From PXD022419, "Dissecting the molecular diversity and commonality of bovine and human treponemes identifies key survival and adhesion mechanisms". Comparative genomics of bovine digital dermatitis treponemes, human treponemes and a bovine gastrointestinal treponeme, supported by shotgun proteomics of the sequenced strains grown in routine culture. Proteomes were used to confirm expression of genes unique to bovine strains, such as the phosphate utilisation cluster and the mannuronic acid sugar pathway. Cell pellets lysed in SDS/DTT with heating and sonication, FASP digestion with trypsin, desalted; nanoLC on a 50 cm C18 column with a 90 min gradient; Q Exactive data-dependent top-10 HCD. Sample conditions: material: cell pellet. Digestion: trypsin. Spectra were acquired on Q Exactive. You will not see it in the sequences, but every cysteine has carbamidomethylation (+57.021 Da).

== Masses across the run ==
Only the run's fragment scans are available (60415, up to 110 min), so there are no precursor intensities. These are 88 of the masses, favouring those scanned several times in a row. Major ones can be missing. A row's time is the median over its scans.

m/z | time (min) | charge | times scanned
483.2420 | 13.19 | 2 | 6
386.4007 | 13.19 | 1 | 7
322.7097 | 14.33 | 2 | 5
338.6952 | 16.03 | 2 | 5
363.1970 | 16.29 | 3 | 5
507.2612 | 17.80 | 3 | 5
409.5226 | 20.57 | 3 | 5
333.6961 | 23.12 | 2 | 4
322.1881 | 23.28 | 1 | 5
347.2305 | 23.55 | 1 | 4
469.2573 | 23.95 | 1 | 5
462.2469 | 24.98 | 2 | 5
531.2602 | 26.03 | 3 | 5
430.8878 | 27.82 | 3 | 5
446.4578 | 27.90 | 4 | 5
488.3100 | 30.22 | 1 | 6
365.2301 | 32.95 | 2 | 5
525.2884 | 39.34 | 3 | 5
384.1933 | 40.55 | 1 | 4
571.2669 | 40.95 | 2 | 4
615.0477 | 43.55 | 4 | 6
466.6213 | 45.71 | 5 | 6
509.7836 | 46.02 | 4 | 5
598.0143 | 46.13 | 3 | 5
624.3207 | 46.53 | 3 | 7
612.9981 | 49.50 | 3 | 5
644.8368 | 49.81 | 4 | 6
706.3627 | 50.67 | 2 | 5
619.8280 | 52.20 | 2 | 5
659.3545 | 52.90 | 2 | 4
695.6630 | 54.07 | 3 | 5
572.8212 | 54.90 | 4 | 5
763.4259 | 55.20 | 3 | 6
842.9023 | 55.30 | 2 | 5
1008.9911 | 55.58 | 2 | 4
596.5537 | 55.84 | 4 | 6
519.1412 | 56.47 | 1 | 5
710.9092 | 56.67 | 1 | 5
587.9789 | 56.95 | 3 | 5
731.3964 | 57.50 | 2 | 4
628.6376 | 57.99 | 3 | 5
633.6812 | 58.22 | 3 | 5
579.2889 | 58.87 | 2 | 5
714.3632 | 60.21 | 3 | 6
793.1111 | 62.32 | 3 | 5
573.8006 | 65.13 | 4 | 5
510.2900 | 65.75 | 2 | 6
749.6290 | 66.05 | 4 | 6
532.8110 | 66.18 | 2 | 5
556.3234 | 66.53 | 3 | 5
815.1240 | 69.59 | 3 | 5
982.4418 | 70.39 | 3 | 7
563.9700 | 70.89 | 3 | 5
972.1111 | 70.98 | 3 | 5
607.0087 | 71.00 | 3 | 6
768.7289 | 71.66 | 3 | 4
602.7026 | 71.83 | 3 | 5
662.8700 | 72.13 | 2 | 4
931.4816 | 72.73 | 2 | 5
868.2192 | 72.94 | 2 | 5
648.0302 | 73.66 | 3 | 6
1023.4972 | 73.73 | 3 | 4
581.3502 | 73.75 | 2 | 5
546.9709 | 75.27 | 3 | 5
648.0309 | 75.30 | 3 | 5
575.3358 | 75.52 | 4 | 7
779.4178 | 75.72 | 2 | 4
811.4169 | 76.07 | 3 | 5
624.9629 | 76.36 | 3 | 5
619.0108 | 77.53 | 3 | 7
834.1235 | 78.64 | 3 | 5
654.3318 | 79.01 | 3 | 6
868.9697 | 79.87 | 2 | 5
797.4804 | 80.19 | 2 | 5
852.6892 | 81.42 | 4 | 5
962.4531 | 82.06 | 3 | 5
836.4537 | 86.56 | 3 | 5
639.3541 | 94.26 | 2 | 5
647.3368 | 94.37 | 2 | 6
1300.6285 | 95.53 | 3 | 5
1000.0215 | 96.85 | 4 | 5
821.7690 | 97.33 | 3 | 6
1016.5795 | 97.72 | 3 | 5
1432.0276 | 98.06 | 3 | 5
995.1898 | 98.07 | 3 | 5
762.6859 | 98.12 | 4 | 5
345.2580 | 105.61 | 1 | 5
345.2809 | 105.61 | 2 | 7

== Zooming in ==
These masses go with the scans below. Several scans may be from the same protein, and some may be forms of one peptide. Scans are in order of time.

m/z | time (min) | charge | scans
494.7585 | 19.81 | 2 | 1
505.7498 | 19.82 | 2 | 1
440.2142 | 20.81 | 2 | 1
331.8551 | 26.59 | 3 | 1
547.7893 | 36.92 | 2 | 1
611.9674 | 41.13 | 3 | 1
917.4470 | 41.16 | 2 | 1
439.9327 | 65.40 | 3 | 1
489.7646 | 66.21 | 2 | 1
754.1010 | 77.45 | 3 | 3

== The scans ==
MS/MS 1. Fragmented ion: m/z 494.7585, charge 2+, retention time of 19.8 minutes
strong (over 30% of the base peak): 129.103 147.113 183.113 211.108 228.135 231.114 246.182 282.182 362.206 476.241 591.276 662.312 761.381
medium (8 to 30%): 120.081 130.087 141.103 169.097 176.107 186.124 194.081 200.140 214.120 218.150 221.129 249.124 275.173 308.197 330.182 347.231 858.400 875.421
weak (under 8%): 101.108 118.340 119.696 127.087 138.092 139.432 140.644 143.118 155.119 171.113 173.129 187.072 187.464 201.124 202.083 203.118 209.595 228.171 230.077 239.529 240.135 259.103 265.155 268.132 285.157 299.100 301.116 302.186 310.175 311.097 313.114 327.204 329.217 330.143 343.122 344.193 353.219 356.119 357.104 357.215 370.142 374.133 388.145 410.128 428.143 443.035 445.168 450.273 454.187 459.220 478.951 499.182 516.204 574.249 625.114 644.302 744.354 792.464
What each peak is:
| m/z | ion |
|---|---|
| 228.135 | b2 |
| 662.312 | y7 |
| 147.113 | y1 |
| 591.276 | y6 |
| 129.103 | y1-18 |
| 761.381 | y8 |
| 211.108 | b2-17 |
| 362.206 | y4 |
| 130.087 | y1-17 |
| 275.173 | y3 |
| 186.124 | internal NV-28 |
| 200.140 | a2 |
| 875.421 | y9 |
| 858.400 | y9-17 |
| 218.150 | y2 |
| 214.120 | internal NV |
| 459.220 | y5-17 |
| 230.077 | internal DN |
| 202.083 | internal NS |
| 143.118 | internal VA-28 |
| 344.193 | y4-18 |
| 330.143 | internal NSGA |
| 327.204 | b3 |
| 285.157 | internal NVA |
| 644.302 | y7-18 |
| 744.354 | y8-17 |
| 310.175 | b3-17 |
| 171.113 | internal VA |
| 259.103 | internal NSG |
| 574.249 | y6-17 |
| 301.116 | internal ADN |
| 388.145 | internal ADNS |
| 201.124 | y2-17 |
| 101.108 | Imm-K |
| 187.072 | internal AD |
| 374.133 | internal DNSG |
Hits:
1) LNVADNSGAK (prob. 0.99)
From: Large ribosomal subunit protein uL14 (rplN, A0A0B7H2R9, Treponema phagedenis)

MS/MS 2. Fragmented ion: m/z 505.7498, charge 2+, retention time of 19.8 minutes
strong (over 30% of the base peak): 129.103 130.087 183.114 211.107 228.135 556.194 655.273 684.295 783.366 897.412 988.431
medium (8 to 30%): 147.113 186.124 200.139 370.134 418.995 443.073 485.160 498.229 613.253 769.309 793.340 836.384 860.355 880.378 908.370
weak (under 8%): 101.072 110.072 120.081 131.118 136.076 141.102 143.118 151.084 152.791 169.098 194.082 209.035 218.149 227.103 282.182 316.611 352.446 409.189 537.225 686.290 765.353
Relative to scan 1, this peptide measures about 21.98 Da heavier. Recurring here: that scan's b2, y1 and y2. Shifted by that mass: that scan's y6 to 613.253, y7 to 684.295, y8 to 783.366, y9 to 897.412.
What each peak is:
| m/z | ion |
|---|---|
| 684.295 | y7 |
| 783.366 | y8 |
| 228.135 | b2 |
| 897.412 | y9 |
| 129.103 | y1-18 |
| 130.087 | y1-17 |
| 211.107 | b2-17 |
| 147.113 | y1 |
| 880.378 | y9-17 |
| 200.139 | a2 |
| 793.340 | b8 |
| 613.253 | y6 |
| 765.353 | y8-18 |
| 218.149 | y2 |
Hits:
1) LNVADNSGAK with a sodium ion in place of a proton (+21.982 Da); the site is not settled (prob. 0.90)
From: Large ribosomal subunit protein uL14 (rplN, A0A0B7H2R9, Treponema phagedenis)

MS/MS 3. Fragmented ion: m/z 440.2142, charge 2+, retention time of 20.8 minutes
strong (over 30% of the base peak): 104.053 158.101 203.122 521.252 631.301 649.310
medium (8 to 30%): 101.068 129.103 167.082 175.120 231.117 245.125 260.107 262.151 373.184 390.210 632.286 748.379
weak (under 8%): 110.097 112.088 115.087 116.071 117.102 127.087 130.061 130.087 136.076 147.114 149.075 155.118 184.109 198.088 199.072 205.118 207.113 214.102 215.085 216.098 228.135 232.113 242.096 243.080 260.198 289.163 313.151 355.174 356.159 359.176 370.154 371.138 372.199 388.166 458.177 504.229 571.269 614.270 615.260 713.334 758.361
What each peak is:
| m/z | ion |
|---|---|
| 203.122 | a2 |
| 649.310 | y5 |
| 104.053 | Imm-M |
| 521.252 | y4 |
| 631.301 | y5-18 |
| 632.286 | y5-17 |
| 748.379 | y6 |
| 175.120 | y1 |
| 390.210 | y3 |
| 373.184 | y3-17 |
| 262.151 | y2 |
| 260.107 | internal QM |
| 231.117 | b2 |
| 245.125 | y2-17 |
| 228.135 | internal VQ |
| 112.088 | Imm-R-17 |
| 504.229 | y4-17 |
| 359.176 | b3 |
| 388.166 | internal QMQ |
| 216.098 | internal QS |
| 232.113 | internal QM-28 |
| 198.088 | internal QS-18 |
| 372.199 | y3-18 |
Hits:
1) MVQMQSR (prob. 0.99)
From: Large ribosomal subunit protein uL14 (rplN, A0A0B7H2R9, Treponema phagedenis)

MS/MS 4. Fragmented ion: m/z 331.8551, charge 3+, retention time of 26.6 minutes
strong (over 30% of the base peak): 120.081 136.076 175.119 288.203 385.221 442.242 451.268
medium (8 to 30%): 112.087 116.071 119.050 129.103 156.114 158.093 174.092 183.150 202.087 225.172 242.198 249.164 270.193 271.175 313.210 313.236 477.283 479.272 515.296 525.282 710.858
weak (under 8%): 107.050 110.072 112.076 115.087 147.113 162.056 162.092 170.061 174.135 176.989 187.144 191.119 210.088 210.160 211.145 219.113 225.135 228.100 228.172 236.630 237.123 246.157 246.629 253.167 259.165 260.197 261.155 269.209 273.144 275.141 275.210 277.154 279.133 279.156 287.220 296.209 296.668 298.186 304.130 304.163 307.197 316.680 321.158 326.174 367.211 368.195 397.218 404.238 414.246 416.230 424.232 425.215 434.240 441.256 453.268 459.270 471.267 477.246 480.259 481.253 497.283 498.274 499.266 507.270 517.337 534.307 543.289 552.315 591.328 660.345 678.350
What each peak is:
| m/z | ion |
|---|---|
| 136.076 | Imm-Y |
| 175.119 | y1 |
| 288.203 | y2 |
| 451.268 | y3 |
| 385.221 | b3 |
| 442.242 | b4 |
| 242.198 | a2 |
| 112.087 | Imm-R-17 |
| 270.193 | b2 |
| 158.093 | y1-17 |
| 271.175 | y2-17 |
| 515.296 | a5 |
| 525.282 | b5-18 |
| 253.167 | b2-17 |
| 368.195 | b3-17 |
| 414.246 | a4 |
| 543.289 | b5 |
| 424.232 | b4-18 |
| 277.154 | internal YI |
| 367.211 | b3-18 |
| 434.240 | y3-17 |
| 552.315 | y4 |
| 591.328 | y5-18 |
| 425.215 | b4-17 |
| 534.307 | y4-18 |
Hits:
1) RLDGTYIR (prob. 0.99)
From: Large ribosomal subunit protein uL14 (rplN, A0A0B7H2R9, Treponema phagedenis)

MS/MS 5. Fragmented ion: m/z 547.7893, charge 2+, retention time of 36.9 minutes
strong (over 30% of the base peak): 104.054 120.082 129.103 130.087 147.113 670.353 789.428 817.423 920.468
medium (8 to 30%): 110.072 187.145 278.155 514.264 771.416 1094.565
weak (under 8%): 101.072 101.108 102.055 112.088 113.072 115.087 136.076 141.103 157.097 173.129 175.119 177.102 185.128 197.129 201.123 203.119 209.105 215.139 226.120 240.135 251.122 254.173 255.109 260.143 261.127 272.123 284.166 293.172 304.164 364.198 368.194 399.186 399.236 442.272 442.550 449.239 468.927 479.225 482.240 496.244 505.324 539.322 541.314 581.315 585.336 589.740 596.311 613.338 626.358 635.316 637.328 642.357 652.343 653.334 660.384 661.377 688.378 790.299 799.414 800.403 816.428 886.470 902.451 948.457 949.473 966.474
What each peak is:
| m/z | ion |
|---|---|
| 789.428 | a7 |
| 129.103 | y1-18 |
| 120.082 | Imm-F |
| 147.113 | y1 |
| 670.353 | b6 |
| 130.087 | y1-17 |
| 817.423 | b7 |
| 104.054 | Imm-M |
| 920.468 | a8 |
| 514.264 | b4 |
| 1094.565 | parent |
| 278.155 | y2 |
| 215.139 | a2 |
| 948.457 | b8 |
| 102.055 | a1 |
| 399.236 | b3 |
| 642.357 | a6 |
| 799.414 | b7-18 |
| 652.343 | b6-18 |
| 581.315 | y5 |
| 800.403 | b7-17 |
| 596.311 | b5-17 |
| 585.336 | a5 |
| 260.143 | y2-18 |
| 482.240 | y4 |
| 653.334 | b6-17 |
| 613.338 | b5 |
| 112.088 | Imm-R-17 |
| 272.123 | internal DVG |
| 101.108 | Imm-K |
| 157.097 | internal VG |
| 261.127 | y2-17 |
Hits:
1) ELRDVGFMK (prob. 0.99)
From: Large ribosomal subunit protein uL14 (rplN, A0A0B7H2R9, Treponema phagedenis)

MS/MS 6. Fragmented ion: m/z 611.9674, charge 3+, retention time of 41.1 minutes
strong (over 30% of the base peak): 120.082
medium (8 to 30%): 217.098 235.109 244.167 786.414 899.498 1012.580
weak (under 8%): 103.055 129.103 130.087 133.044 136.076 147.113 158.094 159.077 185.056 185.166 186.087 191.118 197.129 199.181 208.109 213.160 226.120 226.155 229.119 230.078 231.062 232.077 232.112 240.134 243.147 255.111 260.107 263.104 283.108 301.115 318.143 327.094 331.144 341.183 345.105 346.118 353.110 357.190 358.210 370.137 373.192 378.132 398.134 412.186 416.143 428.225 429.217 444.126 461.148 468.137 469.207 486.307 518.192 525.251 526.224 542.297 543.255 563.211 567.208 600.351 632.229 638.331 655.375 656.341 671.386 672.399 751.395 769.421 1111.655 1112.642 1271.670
What each peak is:
| m/z | ion |
|---|---|
| 120.082 | Imm-F |
| 1012.580 | y9 |
| 786.414 | y7 |
| 899.498 | y8 |
| 235.109 | a2 |
| 244.167 | y2 |
| 129.103 | y1-18 |
| 358.210 | y3 |
| 230.078 | internal DN |
| 416.143 | internal DDNA |
| 232.112 | internal CV-28 |
| 301.115 | internal DNA |
| 671.386 | y6 |
| 263.104 | b2 |
| 1271.670 | y11 |
| 345.105 | internal DDN |
| 260.107 | internal CV |
| 232.077 | internal AC |
| 133.044 | Imm-C(cam) |
| 243.147 | internal NK |
| 563.211 | b5 |
| 185.166 | internal VL-28 |
| 1111.655 | y10 |
| 331.144 | internal ACV |
| 147.113 | y1 |
| 428.225 | internal ANKN |
| 486.307 | y4 |
| 231.062 | internal DD |
| 186.087 | internal NA |
| 600.351 | y5 |
| 341.183 | y3-17 |
| 226.155 | y2-18 |
| 373.192 | internal CVL |
| 213.160 | internal VL |
| 378.132 | b3 |
| 346.118 | internal NAC |
| 229.119 | internal ID |
| 130.087 | y1-17 |
| 461.148 | internal DNAC |
| 357.190 | internal NKN |
| 158.094 | internal NA-28 |
Hits:
1) FDDNACVLIDANKNPK (prob. 0.99)
From: Large ribosomal subunit protein uL14 (rplN, A0A0B7H2R9, Treponema phagedenis)

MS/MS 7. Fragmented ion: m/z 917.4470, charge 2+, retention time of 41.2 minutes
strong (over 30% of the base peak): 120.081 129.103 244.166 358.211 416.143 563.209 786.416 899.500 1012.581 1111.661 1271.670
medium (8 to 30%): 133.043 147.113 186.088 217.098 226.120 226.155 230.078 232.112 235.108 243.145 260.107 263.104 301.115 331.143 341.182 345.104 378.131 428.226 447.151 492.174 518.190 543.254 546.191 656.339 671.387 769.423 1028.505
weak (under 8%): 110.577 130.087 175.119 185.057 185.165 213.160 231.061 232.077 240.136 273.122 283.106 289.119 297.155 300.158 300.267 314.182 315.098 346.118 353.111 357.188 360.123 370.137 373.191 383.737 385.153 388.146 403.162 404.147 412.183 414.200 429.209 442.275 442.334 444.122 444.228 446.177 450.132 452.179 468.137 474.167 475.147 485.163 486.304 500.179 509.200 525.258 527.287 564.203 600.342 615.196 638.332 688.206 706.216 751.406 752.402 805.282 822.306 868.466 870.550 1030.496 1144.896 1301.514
The same neutral mass as scan 6, in a different charge state and at about the same time. Shared peaks include that scan's y4, y5, y6, y7, y8, y9, y10 and y11.
What each peak is:
| m/z | ion |
|---|---|
| 120.081 | Imm-F |
| 1012.581 | y9 |
| 244.166 | y2 |
| 786.416 | y7 |
| 1111.661 | y10 |
| 899.500 | y8 |
| 1271.670 | y11 |
| 129.103 | y1-18 |
| 563.209 | b5 |
| 416.143 | internal DDNA |
| 358.211 | y3 |
| 671.387 | y6 |
| 263.104 | b2 |
| 301.115 | internal DNA |
| 230.078 | internal DN |
| 243.145 | internal NK |
| 378.131 | b3 |
| 260.107 | internal CV |
| 235.108 | a2 |
| 232.112 | internal CV-28 |
| 428.226 | internal ANKN |
| 345.104 | internal DDN |
| 331.143 | internal ACV |
| 226.155 | y2-18 |
| 492.174 | b4 |
| 133.043 | Imm-C(cam) |
| 147.113 | y1 |
| 186.088 | internal NA |
| 341.182 | y3-17 |
| 546.191 | b5-17 |
| 346.118 | internal NAC |
| 486.304 | y4 |
| 232.077 | internal AC |
| 600.342 | y5 |
| 357.188 | internal NKN |
| 475.147 | b4-17 |
| 373.191 | internal CVL |
| 805.282 | b7-17 |
| 706.216 | b6-17 |
| 822.306 | b7 |
| 314.182 | internal ANK |
| 429.209 | internal DANK |
| 185.165 | internal VL-28 |
| 444.228 | internal ACVL |
| 360.123 | b3-18 |
| 130.087 | y1-17 |
| 213.160 | internal VL |
| 474.167 | b4-18 |
| 300.158 | internal IDA |
| 414.200 | internal IDAN |
| 231.061 | internal DD |
Hits:
1) FDDNACVLIDANKNPK (prob. 0.99)
From: Large ribosomal subunit protein uL14 (rplN, A0A0B7H2R9, Treponema phagedenis)

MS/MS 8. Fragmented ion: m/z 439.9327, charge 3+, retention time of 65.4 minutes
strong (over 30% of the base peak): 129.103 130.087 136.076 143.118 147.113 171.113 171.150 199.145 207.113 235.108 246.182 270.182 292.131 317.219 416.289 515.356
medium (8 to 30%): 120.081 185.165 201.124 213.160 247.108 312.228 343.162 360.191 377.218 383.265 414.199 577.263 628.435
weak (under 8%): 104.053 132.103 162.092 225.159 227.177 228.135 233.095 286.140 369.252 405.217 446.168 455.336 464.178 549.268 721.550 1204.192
What each peak is:
| m/z | ion |
|---|---|
| 136.076 | Imm-Y |
| 515.356 | y5 |
| 143.118 | internal GI-28 |
| 317.219 | y3 |
| 270.182 | internal VVA |
| 147.113 | y1 |
| 199.145 | internal VV |
| 246.182 | y2 |
| 171.113 | internal GI |
| 416.289 | y4 |
| 292.131 | b3 |
| 207.113 | a2 |
| 129.103 | y1-18 |
| 171.150 | internal VV-28 |
| 130.087 | y1-17 |
| 235.108 | b2 |
| 343.162 | internal GIGD |
| 185.165 | internal IV-28 |
| 213.160 | internal IV |
| 577.263 | b6 |
| 377.218 | a4 |
| 628.435 | y6 |
| 383.265 | internal IVVA |
| 312.228 | internal IVV |
| 286.140 | internal IGD |
| 369.252 | internal VVAV |
| 405.217 | b4 |
| 227.177 | internal II |
| 549.268 | a6 |
| 228.135 | internal GIG |
Hits:
1) YAGIGDIIVVAVK (prob. 0.99)
From: Large ribosomal subunit protein uL14 (rplN, A0A0B7H2R9, Treponema phagedenis)

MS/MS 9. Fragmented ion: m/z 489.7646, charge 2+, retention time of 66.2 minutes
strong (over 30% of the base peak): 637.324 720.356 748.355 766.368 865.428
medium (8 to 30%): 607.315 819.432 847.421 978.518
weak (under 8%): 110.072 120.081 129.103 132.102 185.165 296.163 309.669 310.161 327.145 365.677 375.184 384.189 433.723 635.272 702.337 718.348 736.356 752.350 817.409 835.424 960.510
What each peak is:
| m/z | ion |
|---|---|
| 748.355 | b7 |
| 720.356 | a7 |
| 766.368 | y7 |
| 865.428 | y8 |
| 978.518 | parent |
| 847.421 | b8 |
| 819.432 | a8 |
| 132.102 | y1 |
| 185.165 | a2 |
Hits:
1) IVSLAPEVL plus a calcium ion in place of two protons (+37.947 Da), site not determined (prob. 0.80)
From: Large ribosomal subunit protein uL14 (rplN, A0A0B7H2R9, Treponema phagedenis), if the peptide is right

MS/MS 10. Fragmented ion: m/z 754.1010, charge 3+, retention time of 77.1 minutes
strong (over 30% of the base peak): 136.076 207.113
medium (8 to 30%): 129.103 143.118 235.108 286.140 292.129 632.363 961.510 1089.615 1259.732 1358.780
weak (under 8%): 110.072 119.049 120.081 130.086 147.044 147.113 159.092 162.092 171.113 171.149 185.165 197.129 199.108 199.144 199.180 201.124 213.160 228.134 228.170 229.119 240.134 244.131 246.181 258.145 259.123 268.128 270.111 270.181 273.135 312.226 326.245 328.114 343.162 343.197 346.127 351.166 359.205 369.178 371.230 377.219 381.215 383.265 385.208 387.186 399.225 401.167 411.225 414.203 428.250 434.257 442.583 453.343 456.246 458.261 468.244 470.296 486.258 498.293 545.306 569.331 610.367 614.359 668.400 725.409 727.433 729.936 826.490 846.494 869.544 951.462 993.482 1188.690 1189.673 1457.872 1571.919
Relative to scan 8, this peptide measures about 942.50 Da heavier. Shared peaks include scan 8's b2, b3, y1 and y2. Moved by the same mass: that scan's y3 to 1259.732 (y12 here), y4 to 1358.780 (y13 here), y5 to 1457.872 (y14 here).
What each peak is:
| m/z | ion |
|---|---|
| 136.076 | Imm-Y |
| 207.113 | a2 |
| 632.363 | y6 |
| 235.108 | b2 |
| 143.118 | internal GI-28 |
| 292.129 | b3 |
| 286.140 | internal IGD |
| 129.103 | y1-18 |
| 1358.780 | y13 |
| 1089.615 | y10 |
| 961.510 | y9 |
| 1259.732 | y12 |
| 171.113 | internal GI |
| 399.225 | internal IGDI |
| 147.113 | y1 |
| 343.162 | internal GIGD |
| 1457.872 | y14 |
| 201.124 | internal TV |
| 185.165 | internal IV-28 |
| 130.086 | y1-17 |
| 229.119 | internal DI |
| 846.494 | y8 |
| 1188.690 | y11 |
| 199.144 | internal VV |
| 486.258 | internal PTSTV |
| 246.181 | y2 |
| 228.170 | y2-18 |
| 270.181 | internal VVA |
| 213.160 | internal IV |
| 434.257 | y4 |
| 383.265 | internal IVVA |
| 312.226 | internal IVV |
| 171.149 | internal VV-28 |
| 244.131 | internal KD |
| 458.261 | internal KDTL |
| 727.433 | y7-18 |
| 199.108 | internal PT |
| 228.134 | internal GIG |
| 387.186 | internal PTST |
| 326.245 | internal IIV |
| 343.197 | internal VKD |
| 545.306 | y10^2 |
| 614.359 | y6-18 |
Hits:
1) YAGIGDIIVVAVKDTLPTSTVK (prob. 0.99)
From: Large ribosomal subunit protein uL14 (rplN, A0A0B7H2R9, Treponema phagedenis)

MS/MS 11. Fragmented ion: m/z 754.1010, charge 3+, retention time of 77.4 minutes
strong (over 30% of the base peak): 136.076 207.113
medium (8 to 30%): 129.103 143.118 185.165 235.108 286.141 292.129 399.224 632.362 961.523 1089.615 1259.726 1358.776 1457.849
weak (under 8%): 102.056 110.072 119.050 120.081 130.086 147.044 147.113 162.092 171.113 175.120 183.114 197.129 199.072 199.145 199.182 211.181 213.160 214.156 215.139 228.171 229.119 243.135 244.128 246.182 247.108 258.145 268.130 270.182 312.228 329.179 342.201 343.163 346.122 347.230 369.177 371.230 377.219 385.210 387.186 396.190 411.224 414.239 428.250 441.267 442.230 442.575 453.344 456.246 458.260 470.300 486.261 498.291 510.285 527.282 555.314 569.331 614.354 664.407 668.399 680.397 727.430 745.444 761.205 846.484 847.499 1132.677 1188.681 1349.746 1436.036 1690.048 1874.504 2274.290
The same precursor as scan 10 and at about the same time. Shared peaks include that scan's y6, y8, y9, y10, y11, y12, y13 and y14.
What each peak is:
| m/z | ion |
|---|---|
| 136.076 | Imm-Y |
| 207.113 | a2 |
| 632.362 | y6 |
| 235.108 | b2 |
| 292.129 | b3 |
| 143.118 | internal GI-28 |
| 286.141 | internal IGD |
| 129.103 | y1-18 |
| 1089.615 | y10 |
| 399.224 | internal IGDI |
| 961.523 | y9 |
| 1259.726 | y12 |
| 1457.849 | y14 |
| 185.165 | internal IV-28 |
| 1358.776 | y13 |
| 343.163 | internal GIGD |
| 1188.681 | y11 |
| 171.113 | internal GI |
| 147.113 | y1 |
| 458.260 | internal KDTL |
| 213.160 | internal IV |
| 270.182 | internal VVA |
| 130.086 | y1-17 |
| 614.354 | y6-18 |
| 342.201 | internal DII |
| 846.484 | y8 |
| 229.119 | internal DI |
| 246.182 | y2 |
| 347.230 | y3 |
| 197.129 | internal TL-18 |
| 199.145 | internal VV |
| 745.444 | y7 |
| 727.430 | y7-18 |
| 312.228 | internal IVV |
| 228.171 | y2-18 |
| 244.128 | internal KD |
| 215.139 | internal TL |
| 387.186 | internal PTST |
Hits:
1) YAGIGDIIVVAVKDTLPTSTVK (prob. 0.99)
From: Large ribosomal subunit protein uL14 (rplN, A0A0B7H2R9, Treponema phagedenis)

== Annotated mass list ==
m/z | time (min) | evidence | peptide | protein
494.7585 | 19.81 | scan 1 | LNVADNSGAK | rplN
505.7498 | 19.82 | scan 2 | LNVADNSGAK and a sodium ion in place of a proton (+21.982 Da), position not fixed by the fragments | rplN
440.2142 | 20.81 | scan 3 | MVQMQSR | rplN
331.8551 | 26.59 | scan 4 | RLDGTYIR | rplN
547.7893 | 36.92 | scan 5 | ELRDVGFMK | rplN
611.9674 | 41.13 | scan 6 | FDDNACVLIDANKNPK | rplN
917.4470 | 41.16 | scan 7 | FDDNACVLIDANKNPK | rplN
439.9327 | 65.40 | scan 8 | YAGIGDIIVVAVK | rplN
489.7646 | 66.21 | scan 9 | IVSLAPEVL + a calcium ion in place of two protons (+37.947 Da) (site open) (uncertain) | rplN, if the peptide is right
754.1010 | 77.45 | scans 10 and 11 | YAGIGDIIVVAVKDTLPTSTVK | rplN

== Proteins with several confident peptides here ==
- Scans 1, 2, 3, 4, 5, 6, 7, 8, 10 and 11: 7 peptides of Large ribosomal subunit protein uL14 (rplN, A0A0B7H2R9, Treponema phagedenis). These scans cover residues 1-17, 32-53, 71-94 and 105-113 of its 122 residues. Scan 9 may belong here too.